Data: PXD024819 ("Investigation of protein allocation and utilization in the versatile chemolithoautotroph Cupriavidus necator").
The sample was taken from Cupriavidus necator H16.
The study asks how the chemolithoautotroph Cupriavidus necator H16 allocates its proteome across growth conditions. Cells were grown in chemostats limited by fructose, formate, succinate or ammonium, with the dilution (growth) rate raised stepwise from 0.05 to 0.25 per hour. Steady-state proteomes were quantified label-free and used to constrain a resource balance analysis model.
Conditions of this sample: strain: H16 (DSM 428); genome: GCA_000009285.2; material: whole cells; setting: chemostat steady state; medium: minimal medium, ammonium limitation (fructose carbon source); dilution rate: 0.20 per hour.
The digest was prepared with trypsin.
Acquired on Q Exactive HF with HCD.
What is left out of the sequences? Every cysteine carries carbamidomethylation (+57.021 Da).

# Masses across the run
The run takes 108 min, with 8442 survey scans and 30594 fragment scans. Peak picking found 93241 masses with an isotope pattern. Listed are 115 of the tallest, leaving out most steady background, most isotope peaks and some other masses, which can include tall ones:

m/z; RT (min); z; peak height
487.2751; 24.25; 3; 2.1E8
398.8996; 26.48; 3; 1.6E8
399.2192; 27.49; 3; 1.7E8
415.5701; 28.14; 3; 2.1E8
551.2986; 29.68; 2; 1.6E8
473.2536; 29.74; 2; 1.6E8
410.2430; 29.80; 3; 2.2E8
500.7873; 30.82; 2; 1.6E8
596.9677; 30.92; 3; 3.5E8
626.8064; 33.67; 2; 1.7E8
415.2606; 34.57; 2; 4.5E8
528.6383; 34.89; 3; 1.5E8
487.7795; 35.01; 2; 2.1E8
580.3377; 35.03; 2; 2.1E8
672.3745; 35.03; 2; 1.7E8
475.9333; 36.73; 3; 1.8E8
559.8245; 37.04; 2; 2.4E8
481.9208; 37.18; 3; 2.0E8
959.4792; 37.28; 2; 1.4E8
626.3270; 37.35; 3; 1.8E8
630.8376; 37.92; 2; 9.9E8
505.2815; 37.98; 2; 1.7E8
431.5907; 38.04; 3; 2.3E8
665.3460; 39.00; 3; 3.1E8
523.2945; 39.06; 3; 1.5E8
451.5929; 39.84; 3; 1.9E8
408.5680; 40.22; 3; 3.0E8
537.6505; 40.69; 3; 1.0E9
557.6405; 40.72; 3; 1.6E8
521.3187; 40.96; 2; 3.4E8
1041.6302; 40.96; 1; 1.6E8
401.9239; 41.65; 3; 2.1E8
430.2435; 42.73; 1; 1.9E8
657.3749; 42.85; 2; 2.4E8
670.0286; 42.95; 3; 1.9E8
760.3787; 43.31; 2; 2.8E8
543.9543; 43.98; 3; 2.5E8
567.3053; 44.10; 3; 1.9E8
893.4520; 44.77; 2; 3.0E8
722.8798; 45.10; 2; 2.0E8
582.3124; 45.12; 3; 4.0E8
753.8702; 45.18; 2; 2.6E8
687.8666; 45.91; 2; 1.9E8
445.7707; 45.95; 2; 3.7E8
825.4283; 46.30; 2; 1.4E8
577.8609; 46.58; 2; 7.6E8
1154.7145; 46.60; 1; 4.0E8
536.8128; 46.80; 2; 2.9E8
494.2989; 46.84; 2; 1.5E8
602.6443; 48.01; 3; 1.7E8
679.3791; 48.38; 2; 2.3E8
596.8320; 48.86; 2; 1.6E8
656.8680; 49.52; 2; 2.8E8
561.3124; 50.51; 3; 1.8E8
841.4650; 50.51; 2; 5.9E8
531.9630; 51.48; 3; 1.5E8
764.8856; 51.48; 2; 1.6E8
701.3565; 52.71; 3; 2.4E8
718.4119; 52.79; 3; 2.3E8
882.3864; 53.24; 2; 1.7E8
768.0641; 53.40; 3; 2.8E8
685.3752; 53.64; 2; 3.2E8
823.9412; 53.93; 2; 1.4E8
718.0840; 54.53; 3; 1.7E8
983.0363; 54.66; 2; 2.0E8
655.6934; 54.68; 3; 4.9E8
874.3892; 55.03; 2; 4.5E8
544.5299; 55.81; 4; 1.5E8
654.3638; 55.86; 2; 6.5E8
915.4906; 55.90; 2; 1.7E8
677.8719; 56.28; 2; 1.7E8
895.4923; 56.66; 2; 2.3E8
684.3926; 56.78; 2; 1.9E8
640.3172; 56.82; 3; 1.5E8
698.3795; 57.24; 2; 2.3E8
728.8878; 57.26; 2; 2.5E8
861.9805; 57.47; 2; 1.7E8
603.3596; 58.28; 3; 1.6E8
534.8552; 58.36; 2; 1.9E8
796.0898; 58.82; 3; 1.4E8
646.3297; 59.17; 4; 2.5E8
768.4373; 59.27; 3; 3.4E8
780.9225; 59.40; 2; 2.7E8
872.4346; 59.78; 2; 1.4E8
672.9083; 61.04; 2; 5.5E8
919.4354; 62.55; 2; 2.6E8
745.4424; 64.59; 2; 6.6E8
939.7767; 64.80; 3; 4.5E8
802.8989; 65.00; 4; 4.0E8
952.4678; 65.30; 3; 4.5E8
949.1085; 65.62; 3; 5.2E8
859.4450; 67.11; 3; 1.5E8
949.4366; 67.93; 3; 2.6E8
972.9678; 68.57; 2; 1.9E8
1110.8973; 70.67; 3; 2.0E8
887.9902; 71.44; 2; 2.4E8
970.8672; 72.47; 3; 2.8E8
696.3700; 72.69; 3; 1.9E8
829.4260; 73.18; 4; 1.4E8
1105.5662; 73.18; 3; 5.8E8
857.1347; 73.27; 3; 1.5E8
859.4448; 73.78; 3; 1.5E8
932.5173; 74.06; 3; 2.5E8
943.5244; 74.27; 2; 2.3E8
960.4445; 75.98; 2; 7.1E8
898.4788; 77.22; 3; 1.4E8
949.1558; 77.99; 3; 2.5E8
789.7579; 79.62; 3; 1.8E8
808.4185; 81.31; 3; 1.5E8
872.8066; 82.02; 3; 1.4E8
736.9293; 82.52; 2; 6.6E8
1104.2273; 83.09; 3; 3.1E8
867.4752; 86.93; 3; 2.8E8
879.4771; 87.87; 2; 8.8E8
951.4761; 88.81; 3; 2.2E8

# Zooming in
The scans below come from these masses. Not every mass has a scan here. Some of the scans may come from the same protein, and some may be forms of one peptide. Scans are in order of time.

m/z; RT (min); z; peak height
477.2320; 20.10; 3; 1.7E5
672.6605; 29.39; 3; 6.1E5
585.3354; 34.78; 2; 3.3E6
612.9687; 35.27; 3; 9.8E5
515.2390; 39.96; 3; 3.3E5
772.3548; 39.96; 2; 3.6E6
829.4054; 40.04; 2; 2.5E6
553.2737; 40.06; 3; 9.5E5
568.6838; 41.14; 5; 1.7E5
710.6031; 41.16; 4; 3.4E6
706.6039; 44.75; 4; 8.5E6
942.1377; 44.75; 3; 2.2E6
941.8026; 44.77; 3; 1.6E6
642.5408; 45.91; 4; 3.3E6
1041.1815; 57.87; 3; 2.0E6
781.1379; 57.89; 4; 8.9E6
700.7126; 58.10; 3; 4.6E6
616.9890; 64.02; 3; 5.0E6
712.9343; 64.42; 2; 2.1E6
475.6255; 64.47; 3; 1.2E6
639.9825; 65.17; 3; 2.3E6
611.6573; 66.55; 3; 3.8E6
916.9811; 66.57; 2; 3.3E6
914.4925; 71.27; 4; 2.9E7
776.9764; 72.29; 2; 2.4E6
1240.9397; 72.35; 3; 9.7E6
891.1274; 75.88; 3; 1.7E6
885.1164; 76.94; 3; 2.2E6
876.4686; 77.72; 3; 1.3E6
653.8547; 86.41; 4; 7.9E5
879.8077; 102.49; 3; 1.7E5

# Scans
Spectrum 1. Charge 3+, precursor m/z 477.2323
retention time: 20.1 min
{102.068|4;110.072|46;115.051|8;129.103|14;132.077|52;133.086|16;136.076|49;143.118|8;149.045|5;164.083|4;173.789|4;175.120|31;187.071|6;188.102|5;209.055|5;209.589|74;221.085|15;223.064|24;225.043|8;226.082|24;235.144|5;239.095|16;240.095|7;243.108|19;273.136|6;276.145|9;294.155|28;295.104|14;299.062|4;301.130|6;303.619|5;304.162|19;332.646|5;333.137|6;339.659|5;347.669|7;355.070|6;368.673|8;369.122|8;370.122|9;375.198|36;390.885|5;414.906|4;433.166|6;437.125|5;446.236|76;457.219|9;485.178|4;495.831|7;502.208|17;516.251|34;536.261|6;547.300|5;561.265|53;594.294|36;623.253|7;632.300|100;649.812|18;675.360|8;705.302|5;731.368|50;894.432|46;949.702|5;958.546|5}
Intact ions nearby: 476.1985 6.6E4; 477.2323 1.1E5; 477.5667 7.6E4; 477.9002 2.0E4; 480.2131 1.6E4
Top hit: NQGVHYVADAAER
How sure: very strong
Close rivals: none
From: Dienelactone hydrolase family protein (H16_A2215, Q0K9K9)
Fragment ions: {"imm. H": 110.072, "imm. Y": 136.076, "y1": 175.120, "int(AD)": 187.071, "y3^2": 188.102, "b2-NH3": 226.082, "b2": 243.108, "int(HY-CO)": 273.136, "int(GVH)": 294.155, "int(HY)": 301.130, "y2": 304.162, "y3": 375.198, "y4": 446.236, "int(GVHY)": 457.219, "y9^2": 516.251, "b5": 536.261, "y5": 561.265, "y11^2": 594.294, "y6": 632.300, "y12-NH3^2": 649.812, "y7": 731.368, "y8": 894.432}

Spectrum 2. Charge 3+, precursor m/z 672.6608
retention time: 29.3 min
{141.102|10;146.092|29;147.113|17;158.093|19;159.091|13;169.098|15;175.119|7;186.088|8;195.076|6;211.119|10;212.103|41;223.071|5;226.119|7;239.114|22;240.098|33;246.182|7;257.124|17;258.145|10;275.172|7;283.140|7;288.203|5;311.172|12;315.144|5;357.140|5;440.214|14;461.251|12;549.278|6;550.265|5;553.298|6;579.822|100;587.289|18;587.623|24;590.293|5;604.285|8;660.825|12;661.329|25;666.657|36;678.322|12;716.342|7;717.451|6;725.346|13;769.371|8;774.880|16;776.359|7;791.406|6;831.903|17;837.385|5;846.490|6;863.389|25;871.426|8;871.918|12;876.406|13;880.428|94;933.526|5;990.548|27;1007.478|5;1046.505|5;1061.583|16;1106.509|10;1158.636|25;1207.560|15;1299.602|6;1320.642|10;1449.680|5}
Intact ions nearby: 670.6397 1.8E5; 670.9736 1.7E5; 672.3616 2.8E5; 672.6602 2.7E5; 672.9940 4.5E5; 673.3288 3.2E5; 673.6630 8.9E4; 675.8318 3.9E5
Top hit: QQPNVELTDKSDAEWQK
How sure: very strong
Close rivals: none
From: Dienelactone hydrolase family protein (H16_A2215, Q0K9K9)
Fragment ions: {"y1": 147.113, "imm. W": 159.091, "int(PN)": 212.103, "int(QP)": 226.119, "b2-H2O": 239.114, "b2-NH3": 240.098, "b2": 257.124, "y2-NH3": 258.145, "y2": 275.172, "int(PNV)": 311.172, "int(WQ)": 315.144, "int(PNVE)": 440.214, "y3": 461.251, "b5-H2O": 549.278, "b5-NH3": 550.265, "int(PNVEL)": 553.298, "y15^3": 587.289, "y15^3 13C": 587.623, "y4": 590.293, "y10^2": 604.285, "y11^2": 660.825, "y5": 661.329, "precursor-H2O^3": 666.657, "b12^2": 678.322, "y12-H2O^2": 716.342, "y12^2": 725.346, "y13^2": 774.880, "y6": 776.359, "b7-H2O": 791.406, "y14^2": 831.903, "y7": 863.389, "y15-H2O^2": 871.426, "y15-NH3^2": 871.918, "y15^2": 880.428, "b9-H2O": 1007.478, "y9": 1106.509, "y10": 1207.560, "y11": 1320.642, "y12": 1449.680}
Apparently also in the isolation window: NAPAGSESTVAIVK (2+), giving b2 186.088, y2 246.182, b3 283.140, y7 717.451, y8 846.490, y9 933.526, y10 990.548, y11 1061.583, y12 1158.636

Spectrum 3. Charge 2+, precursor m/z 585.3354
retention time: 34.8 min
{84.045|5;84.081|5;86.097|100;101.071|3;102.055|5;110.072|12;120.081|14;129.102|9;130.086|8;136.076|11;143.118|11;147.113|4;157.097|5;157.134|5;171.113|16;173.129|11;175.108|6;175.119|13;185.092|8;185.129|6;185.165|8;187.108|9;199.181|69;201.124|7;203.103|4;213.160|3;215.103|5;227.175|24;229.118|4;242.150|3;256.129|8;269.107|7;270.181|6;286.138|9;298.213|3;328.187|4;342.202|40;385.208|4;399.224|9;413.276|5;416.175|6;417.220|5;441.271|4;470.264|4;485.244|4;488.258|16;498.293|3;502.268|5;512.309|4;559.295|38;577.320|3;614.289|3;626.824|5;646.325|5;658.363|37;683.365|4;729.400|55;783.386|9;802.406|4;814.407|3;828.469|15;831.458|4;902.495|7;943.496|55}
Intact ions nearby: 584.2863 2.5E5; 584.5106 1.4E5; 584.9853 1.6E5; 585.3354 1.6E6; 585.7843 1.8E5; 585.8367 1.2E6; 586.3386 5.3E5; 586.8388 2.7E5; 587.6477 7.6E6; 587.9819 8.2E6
Top hit: LIDVAVAANQR
How sure: very strong
Close rivals: none
From: MBL fold metallo-hydrolase (H16_A3623, Q0K5P1)
Fragment ions: {"imm. Q-NH3": 84.045, "imm. L/I": 86.097, "imm. Q": 101.071, "int(VA-CO)": 143.118, "int(VA)": 171.113, "y1": 175.119, "int(DV-CO)": 187.108, "a2": 199.181, "int(ID-CO)": 201.124, "int(DV)": 215.103, "b2": 227.175, "int(ID)": 229.118, "int(AVA)": 242.150, "int(VAV)": 270.181, "int(DVA)": 286.138, "int(IDV)": 328.187, "b3": 342.202, "int(DVAV)": 385.208, "int(IDVA)": 399.224, "a4": 413.276, "y3": 417.220, "b4": 441.271, "y4": 488.258, "b5": 512.309, "y5": 559.295, "y6": 658.363, "y7": 729.400, "y8": 828.469, "y9": 943.496}

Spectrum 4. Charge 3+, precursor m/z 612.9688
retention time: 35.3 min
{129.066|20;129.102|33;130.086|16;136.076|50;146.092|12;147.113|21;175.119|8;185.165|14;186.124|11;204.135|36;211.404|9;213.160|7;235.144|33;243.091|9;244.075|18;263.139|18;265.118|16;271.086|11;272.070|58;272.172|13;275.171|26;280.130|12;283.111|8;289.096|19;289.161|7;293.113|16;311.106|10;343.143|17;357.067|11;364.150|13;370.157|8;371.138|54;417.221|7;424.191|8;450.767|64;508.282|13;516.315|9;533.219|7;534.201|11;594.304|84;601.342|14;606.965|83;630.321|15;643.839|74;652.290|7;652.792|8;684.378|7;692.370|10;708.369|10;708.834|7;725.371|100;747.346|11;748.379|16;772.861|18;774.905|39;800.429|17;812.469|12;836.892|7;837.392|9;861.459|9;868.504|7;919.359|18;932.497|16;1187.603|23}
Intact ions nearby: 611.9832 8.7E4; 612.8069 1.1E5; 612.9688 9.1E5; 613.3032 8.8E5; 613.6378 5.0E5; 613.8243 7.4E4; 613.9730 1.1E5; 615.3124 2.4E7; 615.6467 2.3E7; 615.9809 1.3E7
Top hit: QCVYVGDDLRDIQAGK
How sure: very strong
Close rivals: none
From: Phosphoglycolate phosphatase (gph, Q0KDI8)
Fragment ions: {"int(AG)": 129.066, "y1-H2O": 129.102, "y1-NH3": 130.086, "imm. Y": 136.076, "y1": 147.113, "y2-H2O": 186.124, "y2": 204.135, "int(VY-CO)": 235.144, "int(VY)": 263.139, "b2-H2O": 271.086, "b2-NH3": 272.070, "y3": 275.171, "b2": 289.096, "b3-H2O": 370.157, "b3-NH3": 371.138, "y8^2": 450.767, "y9^2": 508.282, "y5": 516.315, "b4-H2O": 533.219, "b4-NH3": 534.201, "y11^2": 594.304, "precursor-H2O^3": 606.965, "y12^2": 643.839, "b11-H2O^2": 652.290, "b11-H2O^2 13C": 652.792, "b12-H2O^2": 708.834, "y13^2": 725.371, "b13-H2O^2": 772.861, "y14^2": 774.905, "b15-H2O^2": 836.892, "b15-H2O^2 13C": 837.392, "b8-H2O": 919.359, "y11": 1187.603}

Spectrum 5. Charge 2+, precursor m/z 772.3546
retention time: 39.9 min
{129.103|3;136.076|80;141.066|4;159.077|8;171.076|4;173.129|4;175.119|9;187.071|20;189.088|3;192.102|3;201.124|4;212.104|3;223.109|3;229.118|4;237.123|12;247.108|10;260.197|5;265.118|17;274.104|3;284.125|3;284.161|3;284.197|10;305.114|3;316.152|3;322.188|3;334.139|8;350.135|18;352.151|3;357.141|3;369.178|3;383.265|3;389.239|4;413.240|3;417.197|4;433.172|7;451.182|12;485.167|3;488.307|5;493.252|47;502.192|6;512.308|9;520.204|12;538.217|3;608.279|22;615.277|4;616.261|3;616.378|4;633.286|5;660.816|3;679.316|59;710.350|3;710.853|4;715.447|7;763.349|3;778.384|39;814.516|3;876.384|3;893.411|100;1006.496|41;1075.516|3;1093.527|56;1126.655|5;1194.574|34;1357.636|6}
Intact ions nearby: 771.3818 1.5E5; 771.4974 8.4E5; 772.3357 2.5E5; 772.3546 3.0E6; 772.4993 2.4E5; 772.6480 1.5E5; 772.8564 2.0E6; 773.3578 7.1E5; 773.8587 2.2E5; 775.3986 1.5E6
Top hit: GEYTSIDVADGNFR
How sure: very strong
Close rivals: none
From: Dienelactone hydrolase family protein (H16_A2215, Q0K9K9)
Fragment ions: {"imm. Y": 136.076, "a2": 159.077, "int(TS-H2O)": 171.076, "int(SI-CO)": 173.129, "y1": 175.119, "b2": 187.071, "int(TS)": 189.088, "int(SI)": 201.124, "int(ID)": 229.118, "int(YT-CO)": 237.123, "int(YT-H2O)": 247.108, "int(YT)": 265.118, "int(SID)": 316.152, "y2": 322.188, "int(YTS-H2O)": 334.139, "b3": 350.135, "int(YTS)": 352.151, "int(TSID)": 417.197, "b4-H2O": 433.172, "b4": 451.182, "y4": 493.252, "b5-H2O": 520.204, "b5": 538.217, "y5": 608.279, "b6-H2O": 633.286, "y6": 679.316, "precursor-H2O^2": 763.349, "y7": 778.384, "y8-NH3": 876.384, "y8": 893.411, "y9": 1006.496, "y10-H2O": 1075.516, "y10": 1093.527, "y11": 1194.574, "y12": 1357.636}
Apparently also in the isolation window: FDPHRHQAISMVPADQEPNTVVTVLQR (4+), giving y5 616.378, y6 715.447, y7 814.516, y10 1126.655

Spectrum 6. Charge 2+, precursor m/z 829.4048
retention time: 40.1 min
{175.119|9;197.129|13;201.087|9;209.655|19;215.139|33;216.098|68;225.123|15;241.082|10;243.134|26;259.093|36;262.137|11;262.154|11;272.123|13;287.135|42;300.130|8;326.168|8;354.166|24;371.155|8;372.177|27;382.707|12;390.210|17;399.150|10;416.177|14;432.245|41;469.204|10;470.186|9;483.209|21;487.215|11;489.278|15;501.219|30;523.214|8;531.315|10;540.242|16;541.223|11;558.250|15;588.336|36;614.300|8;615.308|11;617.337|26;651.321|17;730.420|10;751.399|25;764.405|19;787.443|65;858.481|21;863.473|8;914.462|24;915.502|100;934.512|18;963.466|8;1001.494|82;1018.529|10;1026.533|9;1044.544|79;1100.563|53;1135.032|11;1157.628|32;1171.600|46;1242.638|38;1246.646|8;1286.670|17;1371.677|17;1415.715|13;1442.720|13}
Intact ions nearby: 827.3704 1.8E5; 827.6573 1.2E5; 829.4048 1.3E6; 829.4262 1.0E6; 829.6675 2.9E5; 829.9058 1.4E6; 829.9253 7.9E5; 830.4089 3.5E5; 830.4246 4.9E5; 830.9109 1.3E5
Top hit: TNAEAAVSYYGVGIDK
How sure: very strong
Close rivals: none
From: Dienelactone hydrolase family protein (H16_A2215, Q0K9K9)
Fragment ions: {"int(AE)": 201.087, "b2": 216.098, "y2": 262.137, "int(AEA)": 272.123, "b3": 287.135, "b4-NH3": 399.150, "b4": 416.177, "y4": 432.245, "b5-H2O": 469.204, "b5-NH3": 470.186, "b5": 487.215, "y5": 531.315, "b6-H2O": 540.242, "b6-NH3": 541.223, "b6": 558.250, "y6": 588.336, "y7": 751.399, "y8": 914.462, "y9": 1001.494, "y10": 1100.563, "y11": 1171.600, "y12": 1242.638, "y13": 1371.677, "y14": 1442.720}
Apparently also in the isolation window: EIEELEGAGLQVQSR (2+), giving y1 175.119, b2 243.134, y2 262.154, b3 372.177, y3 390.210, y4 489.278, b4 501.219, b5 614.300, y5 617.337, y6 730.420, y7 787.443, y8 858.481, y9 915.502, y10 1044.544, y11 1157.628, y12 1286.670, y13 1415.715

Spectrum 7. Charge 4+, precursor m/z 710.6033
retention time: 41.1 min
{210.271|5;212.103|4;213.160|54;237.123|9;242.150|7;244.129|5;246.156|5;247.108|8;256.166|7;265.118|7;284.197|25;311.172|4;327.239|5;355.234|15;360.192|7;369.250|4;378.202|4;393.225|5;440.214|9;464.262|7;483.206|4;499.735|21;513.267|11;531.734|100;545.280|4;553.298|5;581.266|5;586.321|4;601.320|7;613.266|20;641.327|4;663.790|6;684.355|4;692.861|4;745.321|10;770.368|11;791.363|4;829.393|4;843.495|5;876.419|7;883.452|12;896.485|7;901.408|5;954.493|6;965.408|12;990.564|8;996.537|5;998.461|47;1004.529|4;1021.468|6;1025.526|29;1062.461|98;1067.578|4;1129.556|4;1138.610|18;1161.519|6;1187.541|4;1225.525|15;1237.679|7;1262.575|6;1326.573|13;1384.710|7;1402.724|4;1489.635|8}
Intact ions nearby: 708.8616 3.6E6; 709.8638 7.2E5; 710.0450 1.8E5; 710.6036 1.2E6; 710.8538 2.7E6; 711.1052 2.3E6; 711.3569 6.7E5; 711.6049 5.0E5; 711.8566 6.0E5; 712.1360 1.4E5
Top hit: IVAALSDKPNVEIYTYPGCM[Oxidation]HAFAR
How sure: very strong
Close rivals: none
From: Dienelactone hydrolase family protein (H16_A2215, Q0K9K9)
Fragment ions: {"int(PN)": 212.103, "b2": 213.160, "int(YT-CO)": 237.123, "int(VAA)": 242.150, "int(DK)": 244.129, "y2": 246.156, "int(YT-H2O)": 247.108, "int(AAL)": 256.166, "int(YT)": 265.118, "b3": 284.197, "int(PNV)": 311.172, "a4": 327.239, "b4": 355.234, "int(IYT-H2O)": 360.192, "int(IYT)": 378.202, "y3": 393.225, "int(PNVE)": 440.214, "y4": 464.262, "y8^2": 483.206, "y9-CH4SO^2": 499.735, "y9^2": 531.734, "int(PNVEI)": 553.298, "y10-CH4SO^2": 581.266, "y5": 601.320, "y10^2": 613.266, "y11^2": 663.790, "y6-CH4SO": 684.355, "y12^2": 745.321, "y20^3": 791.363, "y23^3": 876.419, "y8-CH4SO": 901.408, "y8": 965.408, "y9-CH4SO": 998.461, "y17^2": 1021.468, "y9": 1062.461, "y10-CH4SO": 1161.519, "y10": 1225.525, "b12": 1237.679, "y11-CH4SO": 1262.575, "y11": 1326.573, "y12": 1489.635}

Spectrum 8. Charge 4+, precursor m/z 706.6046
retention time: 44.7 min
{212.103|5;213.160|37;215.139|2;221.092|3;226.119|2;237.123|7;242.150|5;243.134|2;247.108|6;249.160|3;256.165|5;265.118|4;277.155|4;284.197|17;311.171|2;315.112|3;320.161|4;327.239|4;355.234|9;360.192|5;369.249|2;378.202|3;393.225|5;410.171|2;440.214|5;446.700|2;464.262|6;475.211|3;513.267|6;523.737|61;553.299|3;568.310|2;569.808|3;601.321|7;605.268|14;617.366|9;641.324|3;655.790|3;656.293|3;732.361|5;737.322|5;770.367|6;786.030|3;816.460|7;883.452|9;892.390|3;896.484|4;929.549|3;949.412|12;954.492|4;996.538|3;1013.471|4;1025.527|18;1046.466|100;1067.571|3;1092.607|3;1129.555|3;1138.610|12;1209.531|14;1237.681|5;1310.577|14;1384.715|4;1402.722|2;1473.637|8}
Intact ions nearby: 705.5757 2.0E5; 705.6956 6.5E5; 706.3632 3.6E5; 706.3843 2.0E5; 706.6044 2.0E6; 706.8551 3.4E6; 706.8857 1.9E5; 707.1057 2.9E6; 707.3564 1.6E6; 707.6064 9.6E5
Compared with scan 7, the neutral mass is about 15.99 Da lighter. The peaks in common include scan 7's b2, b3, b4, b12, y3, y4 and y5. Moved by the same mass, divided by the ion's charge: scan 7's y8 to 949.412, y8^2 to 475.211, y9 to 1046.466, y9^2 to 523.737, y10 to 1209.531.
Top hit: IVAALSDKPNVEIYTYPGCMHAFAR
How sure: strong
Close rivals: none
From: Dienelactone hydrolase family protein (H16_A2215, Q0K9K9)
Fragment ions: {"int(PN)": 212.103, "b2": 213.160, "int(EI-CO)": 215.139, "int(YT-CO)": 237.123, "int(VAA)": 242.150, "int(EI)": 243.134, "int(YT-H2O)": 247.108, "int(IY-CO)": 249.160, "int(AAL)": 256.165, "int(YT)": 265.118, "int(IY)": 277.155, "b3": 284.197, "int(PNV)": 311.171, "int(PGC)": 315.112, "a4": 327.239, "b4": 355.234, "int(IYT-H2O)": 360.192, "int(IYT)": 378.202, "y3": 393.225, "int(PNVE)": 440.214, "y7^2": 446.700, "y4": 464.262, "y8^2": 475.211, "y9^2": 523.737, "int(PNVEI)": 553.299, "y5": 601.321, "y10^2": 605.268, "y11^2": 655.790, "y11^2 13C": 656.293, "y6": 732.361, "y12^2": 737.322, "y20^3": 786.030, "y7": 892.390, "y8": 949.412, "y17^2": 1013.471, "y9": 1046.466, "y10": 1209.531, "b12": 1237.681, "y11": 1310.577, "y12": 1473.637}

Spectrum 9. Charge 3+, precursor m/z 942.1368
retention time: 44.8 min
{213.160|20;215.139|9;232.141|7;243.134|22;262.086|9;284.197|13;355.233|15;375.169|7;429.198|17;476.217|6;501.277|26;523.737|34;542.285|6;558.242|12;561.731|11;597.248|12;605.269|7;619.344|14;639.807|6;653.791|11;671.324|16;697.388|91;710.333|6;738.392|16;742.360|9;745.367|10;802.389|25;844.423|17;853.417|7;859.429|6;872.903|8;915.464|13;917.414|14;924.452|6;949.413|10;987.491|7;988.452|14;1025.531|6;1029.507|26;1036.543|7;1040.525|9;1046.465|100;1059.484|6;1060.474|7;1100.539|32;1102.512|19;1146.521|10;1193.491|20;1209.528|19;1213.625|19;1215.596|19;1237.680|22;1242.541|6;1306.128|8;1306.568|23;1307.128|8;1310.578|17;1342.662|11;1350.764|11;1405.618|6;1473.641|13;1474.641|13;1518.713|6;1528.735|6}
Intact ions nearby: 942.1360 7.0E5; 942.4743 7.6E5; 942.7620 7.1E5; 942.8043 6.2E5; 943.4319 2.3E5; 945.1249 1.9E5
Top hit: IVAALSDKPNVEIYTYPGCMHAFAR with an M+1 precursor
How sure: strong
Close rivals: none
From: Dienelactone hydrolase family protein (H16_A2215, Q0K9K9)
Fragment ions: {"b2": 213.160, "b3": 284.197, "b4": 355.233, "y9^2": 523.737, "y10^2": 605.269, "b12^2": 619.344, "y8": 949.413, "y9": 1046.465, "y10": 1209.528, "b12": 1237.680, "y23^2": 1306.128, "y11": 1310.578, "b13": 1350.764, "y12": 1473.641, "y12 13C": 1474.641}

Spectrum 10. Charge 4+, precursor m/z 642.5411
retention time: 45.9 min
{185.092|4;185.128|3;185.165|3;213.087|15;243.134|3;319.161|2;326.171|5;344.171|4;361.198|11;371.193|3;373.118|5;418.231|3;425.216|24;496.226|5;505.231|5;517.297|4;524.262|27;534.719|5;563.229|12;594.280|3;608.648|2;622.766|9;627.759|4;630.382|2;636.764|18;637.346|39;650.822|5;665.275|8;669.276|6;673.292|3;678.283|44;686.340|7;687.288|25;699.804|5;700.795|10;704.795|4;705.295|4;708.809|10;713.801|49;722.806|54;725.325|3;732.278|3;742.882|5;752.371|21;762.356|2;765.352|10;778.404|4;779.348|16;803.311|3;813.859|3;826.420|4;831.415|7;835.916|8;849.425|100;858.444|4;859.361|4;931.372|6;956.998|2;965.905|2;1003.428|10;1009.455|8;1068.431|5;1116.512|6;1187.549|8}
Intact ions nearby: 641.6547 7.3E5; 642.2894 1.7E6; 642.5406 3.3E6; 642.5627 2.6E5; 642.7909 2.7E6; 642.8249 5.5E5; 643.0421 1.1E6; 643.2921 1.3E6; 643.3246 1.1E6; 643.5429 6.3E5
Top hit: ATCDHFAQHGFTAICPDLYWR with an M+1 precursor
How sure: very strong
Close rivals: none
From: Dienelactone hydrolase family protein (H16_A2215, Q0K9K9)
Fragment ions: {"int(PD-CO)": 185.092, "int(AI)": 185.128, "int(PD)": 213.087, "int(PDL)": 326.171, "y2-NH3": 344.171, "y2": 361.198, "int(CPD)": 373.118, "y6^2": 425.216, "y7-H2O^2": 496.226, "y7^2": 505.231, "y3": 524.262, "b9^2": 534.719, "b10^2": 563.229, "b11-H2O^2": 627.759, "b11^2": 636.764, "y4": 637.346, "b12-H2O^2": 678.283, "b12^2": 687.288, "b13-H2O^2": 713.801, "b13^2": 722.806, "b6": 732.278, "y5": 752.371, "b14^2": 779.348, "b7": 803.311, "y6-H2O": 831.415, "y6": 849.425, "b15^2": 859.361, "b8": 931.372, "y7": 1009.455, "b9": 1068.431}

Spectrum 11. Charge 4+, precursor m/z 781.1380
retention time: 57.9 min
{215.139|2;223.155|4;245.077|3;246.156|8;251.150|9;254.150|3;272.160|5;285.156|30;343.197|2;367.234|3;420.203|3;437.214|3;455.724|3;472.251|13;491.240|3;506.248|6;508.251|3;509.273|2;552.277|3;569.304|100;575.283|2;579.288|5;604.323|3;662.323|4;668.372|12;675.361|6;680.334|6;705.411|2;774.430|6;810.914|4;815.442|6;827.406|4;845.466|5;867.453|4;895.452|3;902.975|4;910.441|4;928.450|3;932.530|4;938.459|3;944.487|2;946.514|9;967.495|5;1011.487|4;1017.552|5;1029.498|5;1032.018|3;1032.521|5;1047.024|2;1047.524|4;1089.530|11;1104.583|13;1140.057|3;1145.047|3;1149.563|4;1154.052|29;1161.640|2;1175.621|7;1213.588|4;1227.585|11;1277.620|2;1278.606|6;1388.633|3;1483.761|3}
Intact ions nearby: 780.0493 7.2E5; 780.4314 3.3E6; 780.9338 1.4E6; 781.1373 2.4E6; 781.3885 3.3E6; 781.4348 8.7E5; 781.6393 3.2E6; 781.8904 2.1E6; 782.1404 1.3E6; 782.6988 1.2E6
Top hit: HLGEAATFTTPLLMHIAEEDEFVPPEAR
How sure: very strong
Close rivals: none
From: Dienelactone hydrolase family protein (H16_A2215, Q0K9K9)
Fragment ions: {"a2": 223.155, "int(ED)": 245.077, "y2": 246.156, "b2": 251.150, "y5^2": 285.156, "b4": 437.214, "b9-H2O^2": 455.724, "y4": 472.251, "b10-H2O^2": 506.248, "b5": 508.251, "y5-NH3": 552.277, "y5": 569.304, "b6": 579.288, "b7-H2O": 662.323, "y6": 668.372, "b7": 680.334, "int(PLLMHI)": 705.411, "b15^2": 810.914, "y7": 815.442, "b8": 827.406, "b16^2": 867.453, "b17^2": 902.975, "b9-H2O": 910.441, "b9": 928.450, "y8": 944.487, "b18^2": 967.495, "b10-H2O": 1011.487, "b10": 1029.498, "b19^2": 1032.018, "b19^2 13C": 1032.521, "y18^2": 1047.024, "y18^2 13C": 1047.524, "b20^2": 1089.530, "b21-H2O^2": 1145.047, "b21^2": 1154.052, "b22^2": 1227.585, "y12": 1388.633, "b14": 1483.761}
Apparently also in the isolation window: GITLASATAVALAGMGR (2+), giving b3 272.160, y4 420.203, y5 491.240, y6 604.323, y7 675.361, y8 774.430, y9 845.466, y10 946.514, y11 1017.552, y12 1104.583, y13 1175.621

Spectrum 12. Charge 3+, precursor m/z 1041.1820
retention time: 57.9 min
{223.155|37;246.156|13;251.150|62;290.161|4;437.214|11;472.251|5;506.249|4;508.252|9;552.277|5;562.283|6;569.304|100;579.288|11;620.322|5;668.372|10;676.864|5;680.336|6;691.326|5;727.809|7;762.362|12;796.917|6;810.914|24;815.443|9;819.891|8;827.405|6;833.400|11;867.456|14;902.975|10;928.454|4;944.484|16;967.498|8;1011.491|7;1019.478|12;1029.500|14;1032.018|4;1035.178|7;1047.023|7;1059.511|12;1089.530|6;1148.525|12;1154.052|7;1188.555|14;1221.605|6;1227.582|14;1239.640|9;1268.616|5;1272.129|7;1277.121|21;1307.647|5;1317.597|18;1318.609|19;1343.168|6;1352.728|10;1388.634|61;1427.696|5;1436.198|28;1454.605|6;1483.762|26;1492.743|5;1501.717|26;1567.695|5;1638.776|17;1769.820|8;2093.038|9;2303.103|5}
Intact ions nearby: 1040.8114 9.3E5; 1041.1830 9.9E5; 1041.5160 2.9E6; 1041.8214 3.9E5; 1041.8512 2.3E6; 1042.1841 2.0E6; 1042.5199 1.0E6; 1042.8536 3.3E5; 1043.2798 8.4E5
The same neutral mass as scan 11, in a different charge state and at about the same time. The peaks in common include that scan's y2, y4, y5, y6, y7, y8, y12 and y18^2.
Top hit: HLGEAATFTTPLLMHIAEEDEFVPPEAR
How sure: very strong
Close rivals: none
From: Dienelactone hydrolase family protein (H16_A2215, Q0K9K9)
Fragment ions: {"a2": 223.155, "y2": 246.156, "b2": 251.150, "b3-H2O": 290.161, "b4": 437.214, "y4": 472.251, "b10-H2O^2": 506.249, "b5": 508.252, "y5-NH3": 552.277, "y5": 569.304, "b6": 579.288, "b12^2": 620.322, "y6": 668.372, "b13^2": 676.864, "b7": 680.336, "b15^2": 810.914, "y7": 815.443, "y14^2": 819.891, "b8": 827.405, "b16^2": 867.456, "b17^2": 902.975, "b9": 928.454, "y8": 944.484, "b18^2": 967.498, "b10-H2O": 1011.491, "b10": 1029.500, "b19^2": 1032.018, "precursor-H2O^3": 1035.178, "y18^2": 1047.023, "y9": 1059.511, "b20^2": 1089.530, "b21^2": 1154.052, "y10": 1188.555, "y21^2": 1221.605, "b22^2": 1227.582, "b12": 1239.640, "y22^2": 1272.129, "b23^2": 1277.121, "y23^2": 1307.647, "y11": 1317.597, "y11 13C": 1318.609, "y24^2": 1343.168, "b13": 1352.728, "y12": 1388.634, "y26-NH3^2": 1427.696, "y26^2": 1436.198, "b14": 1483.762, "y27^2": 1492.743, "y13": 1501.717, "y14": 1638.776, "y15": 1769.820, "y18": 2093.038}

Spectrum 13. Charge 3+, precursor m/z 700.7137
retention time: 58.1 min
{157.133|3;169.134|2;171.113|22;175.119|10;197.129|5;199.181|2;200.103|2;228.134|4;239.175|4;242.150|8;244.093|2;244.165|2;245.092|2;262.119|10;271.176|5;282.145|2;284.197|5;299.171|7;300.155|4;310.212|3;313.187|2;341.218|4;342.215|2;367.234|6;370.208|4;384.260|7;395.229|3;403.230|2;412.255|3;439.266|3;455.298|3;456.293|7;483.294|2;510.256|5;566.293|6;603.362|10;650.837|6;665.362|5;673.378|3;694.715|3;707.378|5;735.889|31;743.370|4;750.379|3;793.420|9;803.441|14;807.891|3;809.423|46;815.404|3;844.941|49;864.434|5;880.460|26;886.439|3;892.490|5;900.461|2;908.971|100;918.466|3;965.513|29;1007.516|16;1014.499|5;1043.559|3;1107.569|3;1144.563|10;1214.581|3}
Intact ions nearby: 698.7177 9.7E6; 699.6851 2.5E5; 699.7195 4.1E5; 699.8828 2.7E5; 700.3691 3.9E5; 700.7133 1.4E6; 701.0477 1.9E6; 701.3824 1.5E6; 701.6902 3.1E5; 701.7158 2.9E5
Top hit: GLLGAAFGLRPEDAEFPALR
How sure: very strong
Close rivals: none
From: Phosphoglycolate phosphatase (gph, Q0KDI8)
Fragment ions: {"b2": 171.113, "y1": 175.119, "int(GAA)": 200.103, "int(LGA)": 242.150, "y2-NH3": 271.176, "b3": 284.197, "int(LGAA)": 313.187, "b4": 341.218, "y3-NH3": 342.215, "a5": 384.260, "b5": 412.255, "y4-NH3": 439.266, "a6": 455.298, "y4": 456.293, "b6": 483.294, "y5": 603.362, "y11^2": 650.837, "precursor-H2O^3": 694.715, "y12^2": 707.378, "y13^2": 735.889, "y7": 803.441, "y14^2": 809.423, "y15^2": 844.941, "y16^2": 880.460, "y8-H2O": 900.461, "y17^2": 908.971, "y8": 918.466, "y18^2": 965.513, "y10": 1144.563}

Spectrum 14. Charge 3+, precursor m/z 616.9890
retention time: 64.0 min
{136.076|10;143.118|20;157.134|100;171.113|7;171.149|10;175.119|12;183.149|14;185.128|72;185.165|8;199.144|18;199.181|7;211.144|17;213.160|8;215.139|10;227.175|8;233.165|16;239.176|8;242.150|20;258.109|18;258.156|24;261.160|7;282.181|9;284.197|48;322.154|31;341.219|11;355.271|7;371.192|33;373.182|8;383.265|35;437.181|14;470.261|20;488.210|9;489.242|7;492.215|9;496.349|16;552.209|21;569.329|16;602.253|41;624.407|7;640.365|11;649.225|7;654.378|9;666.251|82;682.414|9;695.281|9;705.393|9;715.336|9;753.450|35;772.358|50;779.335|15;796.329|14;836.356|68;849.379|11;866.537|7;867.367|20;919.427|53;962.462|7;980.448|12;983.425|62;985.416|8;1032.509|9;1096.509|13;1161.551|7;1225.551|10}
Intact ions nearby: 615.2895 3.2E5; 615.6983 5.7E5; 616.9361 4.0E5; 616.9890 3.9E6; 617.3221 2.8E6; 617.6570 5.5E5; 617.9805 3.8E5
Top hit: AIVVIQEIFGINDDM[Oxidation]R
How sure: very strong
Close rivals: none
From: Dienelactone hydrolase family protein (H16_A2215, Q0K9K9)
Fragment ions: {"int(GI-CO)": 143.118, "a2": 157.134, "int(GI)": 171.113, "int(VV-CO)": 171.149, "y1": 175.119, "b2": 185.128, "int(IV-CO)": 185.165, "int(VV)": 199.144, "int(IV)": 213.160, "int(IF-CO)": 233.165, "int(IQ)": 242.150, "int(QE)": 258.109, "y2-CH4SO": 258.156, "int(IF)": 261.160, "b3": 284.197, "y2": 322.154, "int(VIQ)": 341.219, "a4": 355.271, "int(IQE)": 371.192, "y3-CH4SO": 373.182, "b4": 383.265, "y3": 437.181, "int(VIQE)": 470.261, "y4-CH4SO": 488.210, "y8^2": 492.215, "b5": 496.349, "y4": 552.209, "y5-CH4SO": 602.253, "b6": 624.407, "y5-NH3": 649.225, "y5": 666.251, "y6-CH4SO": 715.336, "b7": 753.450, "y7-CH4SO": 772.358, "y6": 779.335, "y7": 836.356, "b8": 866.537, "y8-CH4SO": 919.427, "y8": 983.425, "y9-CH4SO": 1032.509, "y9": 1096.509, "y10-CH4SO": 1161.551, "y10": 1225.551}

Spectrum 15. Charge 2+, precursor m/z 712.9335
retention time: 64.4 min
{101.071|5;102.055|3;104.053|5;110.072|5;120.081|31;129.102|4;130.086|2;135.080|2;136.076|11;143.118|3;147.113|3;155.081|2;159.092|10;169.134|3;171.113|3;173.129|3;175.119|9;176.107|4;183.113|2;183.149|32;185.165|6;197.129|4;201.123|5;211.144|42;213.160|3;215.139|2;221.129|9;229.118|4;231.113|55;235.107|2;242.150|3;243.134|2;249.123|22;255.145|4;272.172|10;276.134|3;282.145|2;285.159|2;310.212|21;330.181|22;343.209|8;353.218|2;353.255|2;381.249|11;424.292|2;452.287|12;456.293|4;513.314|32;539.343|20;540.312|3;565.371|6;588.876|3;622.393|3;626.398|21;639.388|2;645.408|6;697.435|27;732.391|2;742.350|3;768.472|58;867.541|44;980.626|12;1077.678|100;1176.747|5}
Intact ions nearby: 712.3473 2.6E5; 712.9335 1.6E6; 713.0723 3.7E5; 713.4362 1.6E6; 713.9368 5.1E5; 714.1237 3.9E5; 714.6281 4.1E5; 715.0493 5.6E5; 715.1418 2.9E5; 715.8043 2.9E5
Top hit: FTVPLVAAIGLAPR
How sure: very strong
Close rivals: none
From: Phosphoglycolate phosphatase (gph, Q0KDI8)
Fragment ions: {"imm. F": 120.081, "int(VA-CO)": 143.118, "int(VP-CO)": 169.134, "int(VA)": 171.113, "int(TV-CO)": 173.129, "y1": 175.119, "int(TV-H2O)": 183.113, "int(PL-CO)": 183.149, "int(LV-CO)": 185.165, "int(VP)": 197.129, "int(TV)": 201.123, "int(PL)": 211.144, "int(LV)": 213.160, "a2": 221.129, "b2-H2O": 231.113, "int(VAA)": 242.150, "b2": 249.123, "y2-NH3": 255.145, "y2": 272.172, "int(VPL)": 310.212, "b3-H2O": 330.181, "y3": 343.209, "int(PLVA)": 381.249, "int(PLVAA)": 452.287, "y4": 456.293, "y5": 513.314, "y11^2": 539.343, "int(PLVAAI)": 565.371, "y12^2": 588.876, "y6": 626.398, "y7": 697.435, "y8": 768.472, "y9": 867.541, "y10": 980.626, "y11": 1077.678, "y12": 1176.747}

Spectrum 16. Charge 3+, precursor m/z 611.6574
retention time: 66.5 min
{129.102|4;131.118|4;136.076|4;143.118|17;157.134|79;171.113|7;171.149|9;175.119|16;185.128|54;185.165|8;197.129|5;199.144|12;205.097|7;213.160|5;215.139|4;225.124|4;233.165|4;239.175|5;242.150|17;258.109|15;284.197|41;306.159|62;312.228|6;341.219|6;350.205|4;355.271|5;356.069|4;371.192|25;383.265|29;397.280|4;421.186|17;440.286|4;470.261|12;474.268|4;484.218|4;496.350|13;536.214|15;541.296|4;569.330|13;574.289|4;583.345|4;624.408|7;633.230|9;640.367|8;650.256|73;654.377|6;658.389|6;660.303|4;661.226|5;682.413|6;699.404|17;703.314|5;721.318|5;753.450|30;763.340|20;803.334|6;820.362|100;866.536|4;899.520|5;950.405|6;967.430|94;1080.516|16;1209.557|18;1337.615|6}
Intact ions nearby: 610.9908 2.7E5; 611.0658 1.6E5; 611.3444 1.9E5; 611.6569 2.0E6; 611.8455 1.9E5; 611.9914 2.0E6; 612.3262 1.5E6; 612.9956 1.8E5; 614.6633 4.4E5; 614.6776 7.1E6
Compared with scan 14, this peptide measures about 15.99 Da lighter. The peaks in common include scan 14's b2, b3, b4, b5, b6, b7, b8 and y1. Shifted by that mass: that scan's y2 to 306.159, y3 to 421.186, y4 to 536.214, y5 to 650.256, y6 to 763.340.
Top hit: AIVVIQEIFGINDDMR
How sure: very strong
Close rivals: none
From: Dienelactone hydrolase family protein (H16_A2215, Q0K9K9)
Fragment ions: {"int(GI-CO)": 143.118, "a2": 157.134, "int(GI)": 171.113, "int(VV-CO)": 171.149, "y1": 175.119, "b2": 185.128, "int(IV-CO)": 185.165, "int(VV)": 199.144, "int(FG)": 205.097, "int(IV)": 213.160, "int(IQ)": 242.150, "int(QE)": 258.109, "b3": 284.197, "y2": 306.159, "int(IVV)": 312.228, "int(VIQ)": 341.219, "a4": 355.271, "int(IQE)": 371.192, "b4": 383.265, "y3": 421.186, "int(VVIQ)": 440.286, "int(VIQE)": 470.261, "y8^2": 484.218, "b5": 496.350, "y4": 536.214, "b6": 624.408, "y5-NH3": 633.230, "y5": 650.256, "y11-H2O^2": 660.303, "b7": 753.450, "y6": 763.340, "y7-NH3": 803.334, "y7": 820.362, "b8": 866.536, "y8-NH3": 950.405, "y8": 967.430, "y9": 1080.516, "y10": 1209.557, "y11": 1337.615}

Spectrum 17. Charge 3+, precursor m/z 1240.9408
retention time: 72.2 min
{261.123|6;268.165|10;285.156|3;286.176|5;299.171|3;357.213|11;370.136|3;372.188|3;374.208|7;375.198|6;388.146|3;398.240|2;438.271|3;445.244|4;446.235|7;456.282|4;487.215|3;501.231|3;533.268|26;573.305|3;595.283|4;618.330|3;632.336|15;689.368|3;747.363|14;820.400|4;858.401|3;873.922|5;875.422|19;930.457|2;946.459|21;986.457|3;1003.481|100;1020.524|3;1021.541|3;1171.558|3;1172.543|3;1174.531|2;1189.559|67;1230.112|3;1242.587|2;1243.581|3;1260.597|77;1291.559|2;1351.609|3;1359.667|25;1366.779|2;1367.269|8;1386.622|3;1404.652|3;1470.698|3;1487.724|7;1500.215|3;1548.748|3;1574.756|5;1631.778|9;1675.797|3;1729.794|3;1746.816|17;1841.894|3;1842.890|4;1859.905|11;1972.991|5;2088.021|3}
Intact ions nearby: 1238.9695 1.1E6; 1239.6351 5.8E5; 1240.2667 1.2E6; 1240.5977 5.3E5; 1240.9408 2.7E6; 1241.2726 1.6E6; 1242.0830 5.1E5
Top hit: not identified

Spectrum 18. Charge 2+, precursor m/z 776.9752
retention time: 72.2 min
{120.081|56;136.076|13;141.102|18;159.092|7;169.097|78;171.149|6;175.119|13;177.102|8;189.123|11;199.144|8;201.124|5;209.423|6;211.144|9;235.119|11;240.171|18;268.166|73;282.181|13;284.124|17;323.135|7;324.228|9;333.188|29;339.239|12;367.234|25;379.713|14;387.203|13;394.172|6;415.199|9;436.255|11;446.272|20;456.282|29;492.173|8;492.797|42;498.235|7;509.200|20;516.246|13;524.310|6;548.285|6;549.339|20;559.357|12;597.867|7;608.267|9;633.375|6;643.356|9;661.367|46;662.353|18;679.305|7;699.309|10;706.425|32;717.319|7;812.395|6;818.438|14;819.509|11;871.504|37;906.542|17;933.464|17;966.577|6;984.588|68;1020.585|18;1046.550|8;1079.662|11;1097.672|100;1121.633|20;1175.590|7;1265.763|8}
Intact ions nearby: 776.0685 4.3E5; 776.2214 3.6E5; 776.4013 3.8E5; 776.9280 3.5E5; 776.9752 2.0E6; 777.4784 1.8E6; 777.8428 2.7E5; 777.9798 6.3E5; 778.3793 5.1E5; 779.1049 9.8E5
Top hit: HPAELIPLLLPAVVA
How sure: very strong
Close rivals: none
From: Phosphoglycolate phosphatase (gph, Q0KDI8)
Fragment ions: {"y2": 189.123, "b2": 235.119, "int(PAV)": 268.166, "int(LPA)": 282.181, "int(LIP)": 324.228, "int(PAVV)": 367.234, "b7^2": 379.713, "b8^2": 436.255, "y5": 456.282, "b9^2": 492.797, "int(PAELI)": 524.310, "b5": 548.285, "b10^2": 549.339, "b11^2": 597.867, "a6": 633.375, "b6-H2O": 643.356, "b6": 661.367, "b8": 871.504, "b9-H2O": 966.577, "b9": 984.588, "b10-H2O": 1079.662, "b10": 1097.672, "b12": 1265.763}

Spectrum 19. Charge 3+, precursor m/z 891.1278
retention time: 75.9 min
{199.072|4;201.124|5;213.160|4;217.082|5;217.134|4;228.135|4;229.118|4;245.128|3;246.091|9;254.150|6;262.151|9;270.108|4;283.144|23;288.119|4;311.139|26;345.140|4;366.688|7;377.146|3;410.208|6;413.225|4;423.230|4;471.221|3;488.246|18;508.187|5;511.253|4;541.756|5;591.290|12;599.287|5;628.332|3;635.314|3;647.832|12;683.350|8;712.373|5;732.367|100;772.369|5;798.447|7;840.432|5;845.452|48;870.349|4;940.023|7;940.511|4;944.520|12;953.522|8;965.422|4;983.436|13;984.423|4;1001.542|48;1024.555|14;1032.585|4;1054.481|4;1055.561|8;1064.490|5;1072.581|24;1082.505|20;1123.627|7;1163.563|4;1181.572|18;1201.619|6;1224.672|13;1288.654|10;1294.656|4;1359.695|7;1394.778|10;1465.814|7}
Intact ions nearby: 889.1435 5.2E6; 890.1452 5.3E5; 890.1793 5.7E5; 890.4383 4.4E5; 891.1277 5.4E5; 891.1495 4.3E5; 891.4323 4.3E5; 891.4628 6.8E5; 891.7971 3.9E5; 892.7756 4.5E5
Top hit: no confident match

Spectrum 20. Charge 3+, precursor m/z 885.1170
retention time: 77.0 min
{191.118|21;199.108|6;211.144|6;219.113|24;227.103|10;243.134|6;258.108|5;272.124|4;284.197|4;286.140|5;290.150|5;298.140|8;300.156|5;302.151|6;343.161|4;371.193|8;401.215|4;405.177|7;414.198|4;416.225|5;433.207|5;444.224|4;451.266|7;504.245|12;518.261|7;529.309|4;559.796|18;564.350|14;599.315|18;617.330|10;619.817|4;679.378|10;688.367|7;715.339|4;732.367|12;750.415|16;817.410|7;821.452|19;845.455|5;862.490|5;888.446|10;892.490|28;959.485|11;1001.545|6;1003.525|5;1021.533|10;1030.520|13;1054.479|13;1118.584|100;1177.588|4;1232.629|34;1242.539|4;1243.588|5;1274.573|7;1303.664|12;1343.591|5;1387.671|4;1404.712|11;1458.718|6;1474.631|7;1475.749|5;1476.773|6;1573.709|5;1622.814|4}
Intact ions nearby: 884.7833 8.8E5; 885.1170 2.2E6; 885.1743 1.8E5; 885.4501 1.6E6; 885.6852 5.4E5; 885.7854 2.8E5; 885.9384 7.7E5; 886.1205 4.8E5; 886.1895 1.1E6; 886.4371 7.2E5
Top hit: AFVDALAEAAAFATANPEAAADIYLR with an M+1 precursor
How sure: very strong
Close rivals: none
From: ABC transporter substrate-binding protein (H16_B2219, Q0JZ23)
Fragment ions: {"a2": 191.118, "int(PE-CO)": 199.108, "b2": 219.113, "int(PE)": 227.103, "int(AAD)": 258.108, "int(AEA)": 272.124, "int(VDA)": 286.140, "int(AAF)": 290.150, "int(PEA)": 298.140, "int(DAL)": 300.156, "int(AEAA)": 343.161, "int(DALA)": 371.193, "b4": 433.207, "y3": 451.266, "b5": 504.245, "y10^2": 559.796, "y4": 564.350, "b6-H2O": 599.315, "b6": 617.330, "y5": 679.378, "b7": 688.367, "y6": 750.415, "b8": 817.410, "y7": 821.452, "b9": 888.446, "y8": 892.490, "b10": 959.485, "y9-H2O": 1003.525, "y9": 1021.533, "b11": 1030.520, "y10": 1118.584, "b12": 1177.588, "y11": 1232.629, "y12": 1303.664, "y13": 1404.712, "y14-NH3": 1458.718, "y14": 1475.749, "y15": 1622.814}

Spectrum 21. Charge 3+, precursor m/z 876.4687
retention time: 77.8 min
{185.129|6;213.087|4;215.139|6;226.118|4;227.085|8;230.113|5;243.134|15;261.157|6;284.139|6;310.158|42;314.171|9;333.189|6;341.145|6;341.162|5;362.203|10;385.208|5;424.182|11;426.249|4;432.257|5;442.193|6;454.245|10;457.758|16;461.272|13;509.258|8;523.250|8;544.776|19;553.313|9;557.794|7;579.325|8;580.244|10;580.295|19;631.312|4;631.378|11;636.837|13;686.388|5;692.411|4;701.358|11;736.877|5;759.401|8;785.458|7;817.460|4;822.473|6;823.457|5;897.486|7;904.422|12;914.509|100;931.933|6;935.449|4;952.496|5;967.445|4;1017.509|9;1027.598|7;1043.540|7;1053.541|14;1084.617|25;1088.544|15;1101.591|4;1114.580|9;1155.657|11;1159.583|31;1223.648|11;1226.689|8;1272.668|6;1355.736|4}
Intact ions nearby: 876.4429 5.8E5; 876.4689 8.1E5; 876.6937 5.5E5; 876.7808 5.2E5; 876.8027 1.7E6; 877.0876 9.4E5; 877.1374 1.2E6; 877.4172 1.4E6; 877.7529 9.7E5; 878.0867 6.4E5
Top hit: LFDGM[Oxidation]PQVLAALEAAGIPWGIVTNK
How sure: very strong
Close rivals: none
From: Phosphoglycolate phosphatase (gph, Q0KDI8)
Fragment ions: {"int(LA)": 185.129, "int(LE-CO)": 215.139, "int(PQ)": 226.118, "int(LE)": 243.134, "b2": 261.157, "int(PW)": 284.139, "int(ALE)": 314.171, "int(PWG)": 341.162, "y3": 362.203, "int(AALE)": 385.208, "int(GIPW)": 454.245, "y8^2": 457.758, "y4": 461.272, "int(PWGIV)": 553.313, "b5": 580.244, "y6": 631.378, "y7": 817.460, "y8-NH3": 897.486, "b8": 904.422, "y8": 914.509, "b9": 1017.509, "y9": 1027.598, "y10": 1084.617, "b10": 1088.544, "y11": 1155.657, "b11": 1159.583, "y12": 1226.689, "b12": 1272.668, "y13": 1355.736}

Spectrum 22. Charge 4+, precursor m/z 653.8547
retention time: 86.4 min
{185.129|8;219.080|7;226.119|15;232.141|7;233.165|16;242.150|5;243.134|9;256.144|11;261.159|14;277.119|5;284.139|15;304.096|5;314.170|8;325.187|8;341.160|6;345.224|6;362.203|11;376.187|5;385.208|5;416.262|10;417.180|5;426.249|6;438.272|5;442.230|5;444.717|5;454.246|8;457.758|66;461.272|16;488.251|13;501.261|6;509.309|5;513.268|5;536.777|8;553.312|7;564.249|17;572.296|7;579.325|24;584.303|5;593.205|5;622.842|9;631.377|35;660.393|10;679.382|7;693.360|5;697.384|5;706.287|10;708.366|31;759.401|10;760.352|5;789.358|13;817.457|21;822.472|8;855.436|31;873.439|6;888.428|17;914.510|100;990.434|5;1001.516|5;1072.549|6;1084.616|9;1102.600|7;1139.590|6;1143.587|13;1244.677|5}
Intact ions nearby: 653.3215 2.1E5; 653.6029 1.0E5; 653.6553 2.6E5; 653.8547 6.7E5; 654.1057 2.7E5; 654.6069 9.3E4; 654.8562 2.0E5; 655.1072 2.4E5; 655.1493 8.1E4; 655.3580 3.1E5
Top hit: LFDGMPQVLAALEAAGIPWGIVTNK with an M+1 precursor
How sure: very strong
Close rivals: none
From: Phosphoglycolate phosphatase (gph, Q0KDI8)
Fragment ions: {"int(LA)": 185.129, "int(PQ)": 226.119, "a2": 233.165, "int(AGI)": 242.150, "int(LE)": 243.134, "int(PW-CO)": 256.144, "b2": 261.159, "int(PW)": 284.139, "int(DGM)": 304.096, "int(ALE)": 314.170, "int(PQV)": 325.187, "int(PWG)": 341.160, "y3": 362.203, "b3": 376.187, "int(AALE)": 385.208, "int(PQVL)": 438.272, "int(GIPW)": 454.246, "y8^2": 457.758, "y4": 461.272, "int(PQVLA)": 509.309, "int(PWGIV)": 553.312, "b5": 564.249, "y6": 631.377, "b7": 789.358, "y7": 817.457, "b8": 888.428, "y8": 914.510, "b9": 1001.516, "b10": 1072.549, "y10": 1084.616, "b11": 1143.587}

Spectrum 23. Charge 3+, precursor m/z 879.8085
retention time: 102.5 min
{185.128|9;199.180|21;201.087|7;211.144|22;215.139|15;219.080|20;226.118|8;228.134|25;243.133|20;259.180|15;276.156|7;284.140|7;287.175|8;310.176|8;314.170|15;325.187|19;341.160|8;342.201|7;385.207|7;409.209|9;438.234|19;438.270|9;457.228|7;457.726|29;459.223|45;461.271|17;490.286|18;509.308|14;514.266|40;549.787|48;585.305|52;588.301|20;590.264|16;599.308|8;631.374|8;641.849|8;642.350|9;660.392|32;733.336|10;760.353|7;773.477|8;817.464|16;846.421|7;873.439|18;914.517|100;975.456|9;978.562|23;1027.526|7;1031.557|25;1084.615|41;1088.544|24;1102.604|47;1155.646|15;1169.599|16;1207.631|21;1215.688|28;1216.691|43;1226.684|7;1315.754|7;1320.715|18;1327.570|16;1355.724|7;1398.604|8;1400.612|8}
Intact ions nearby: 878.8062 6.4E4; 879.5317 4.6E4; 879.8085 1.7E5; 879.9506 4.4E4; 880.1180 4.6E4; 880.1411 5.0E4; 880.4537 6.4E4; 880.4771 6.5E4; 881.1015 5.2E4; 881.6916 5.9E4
Against scan 21, the neutral mass is about 10.02 Da heavier. Recurring here: that scan's y4, y6, y7, y8, y10, y11, y12 and y13. Moved by the same mass: scan 21's b5 to 590.264, b9 to 1027.526, b11 to 1169.599.
Top hit: [Delta:H(2)C(2)]-LFDGMPQVLAALEAAGIPWGIVTNK
How sure: moderate
Close rivals: none
From: Phosphoglycolate phosphatase (gph, Q0KDI8), if the peptide is right
Fragment ions: {"a2": 259.180, "b2": 287.175, "int(ALE)": 314.170, "int(PQV)": 325.187, "int(PWG)": 341.160, "int(AALE)": 385.207, "int(PQVL)": 438.270, "b4": 459.223, "y4": 461.271, "int(PQVLA)": 509.308, "b5": 590.264, "y6": 631.374, "y7": 817.464, "y8": 914.517, "b9": 1027.526, "y10": 1084.615, "y11": 1155.646, "b11": 1169.599, "y12": 1226.684, "y13": 1355.724}

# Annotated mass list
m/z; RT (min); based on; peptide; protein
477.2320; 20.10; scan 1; NQGVHYVADAAER; Dienelactone hydrolase family protein (Q0K9K9)
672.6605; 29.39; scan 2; QQPNVELTDKSDAEWQK; Dienelactone hydrolase family protein (Q0K9K9)
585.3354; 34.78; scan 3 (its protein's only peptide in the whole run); LIDVAVAANQR; MBL fold metallo-hydrolase (Q0K5P1) (rests on one peptide)
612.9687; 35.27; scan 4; QCVYVGDDLRDIQAGK; gph
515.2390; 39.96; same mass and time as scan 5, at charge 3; GEYTSIDVADGNFR; Dienelactone hydrolase family protein (Q0K9K9)
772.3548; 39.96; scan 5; GEYTSIDVADGNFR; Dienelactone hydrolase family protein (Q0K9K9)
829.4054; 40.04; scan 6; TNAEAAVSYYGVGIDK; Dienelactone hydrolase family protein (Q0K9K9)
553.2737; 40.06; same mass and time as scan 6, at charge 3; TNAEAAVSYYGVGIDK; Dienelactone hydrolase family protein (Q0K9K9)
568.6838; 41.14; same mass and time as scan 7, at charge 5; IVAALSDKPNVEIYTYPGCM[Oxidation]HAFAR; Dienelactone hydrolase family protein (Q0K9K9)
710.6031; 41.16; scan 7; IVAALSDKPNVEIYTYPGCM[Oxidation]HAFAR; Dienelactone hydrolase family protein (Q0K9K9)
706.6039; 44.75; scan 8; IVAALSDKPNVEIYTYPGCMHAFAR; Dienelactone hydrolase family protein (Q0K9K9)
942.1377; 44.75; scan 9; IVAALSDKPNVEIYTYPGCMHAFAR with an M+1 precursor; Dienelactone hydrolase family protein (Q0K9K9)
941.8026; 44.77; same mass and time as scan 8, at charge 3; IVAALSDKPNVEIYTYPGCMHAFAR; Dienelactone hydrolase family protein (Q0K9K9)
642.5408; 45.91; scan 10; ATCDHFAQHGFTAICPDLYWR with an M+1 precursor; Dienelactone hydrolase family protein (Q0K9K9)
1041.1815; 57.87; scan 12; HLGEAATFTTPLLMHIAEEDEFVPPEAR; Dienelactone hydrolase family protein (Q0K9K9)
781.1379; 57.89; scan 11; HLGEAATFTTPLLMHIAEEDEFVPPEAR; Dienelactone hydrolase family protein (Q0K9K9)
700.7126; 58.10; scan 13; GLLGAAFGLRPEDAEFPALR; gph
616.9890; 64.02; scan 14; AIVVIQEIFGINDDM[Oxidation]R; Dienelactone hydrolase family protein (Q0K9K9)
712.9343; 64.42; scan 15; FTVPLVAAIGLAPR; gph
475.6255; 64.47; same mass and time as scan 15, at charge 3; FTVPLVAAIGLAPR; gph
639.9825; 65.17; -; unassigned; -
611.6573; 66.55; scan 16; AIVVIQEIFGINDDMR; Dienelactone hydrolase family protein (Q0K9K9)
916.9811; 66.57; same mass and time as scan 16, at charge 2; AIVVIQEIFGINDDMR; Dienelactone hydrolase family protein (Q0K9K9)
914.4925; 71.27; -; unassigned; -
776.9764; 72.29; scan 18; HPAELIPLLLPAVVA; gph
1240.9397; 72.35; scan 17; unassigned; -
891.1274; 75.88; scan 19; unassigned; -
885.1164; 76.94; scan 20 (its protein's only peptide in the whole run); AFVDALAEAAAFATANPEAAADIYLR with an M+1 precursor; ABC transporter substrate-binding protein (Q0JZ23) (rests on one peptide)
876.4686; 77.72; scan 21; LFDGM[Oxidation]PQVLAALEAAGIPWGIVTNK; gph
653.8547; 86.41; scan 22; LFDGMPQVLAALEAAGIPWGIVTNK with an M+1 precursor; gph
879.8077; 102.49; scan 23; [Delta:H(2)C(2)]-LFDGMPQVLAALEAAGIPWGIVTNK (uncertain); gph, if the peptide is right

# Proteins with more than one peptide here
- Scans 1, 2, 5, 6, 7, 8, 9, 10, 11, 12, 14 and 16: 8 peptides of Dienelactone hydrolase family protein (H16_A2215, Q0K9K9). These scans cover residues 2-15, 29-82, 135-178 and 181-218 of its 231 residues.
- Scans 4, 13, 15, 18, 21 and 22: 5 peptides of Phosphoglycolate phosphatase (gph, Q0KDI8). These scans cover residues 54-73, 90-114, 118-131, 164-179 and 210-224 of its 224 residues. Scan 23 may belong here too.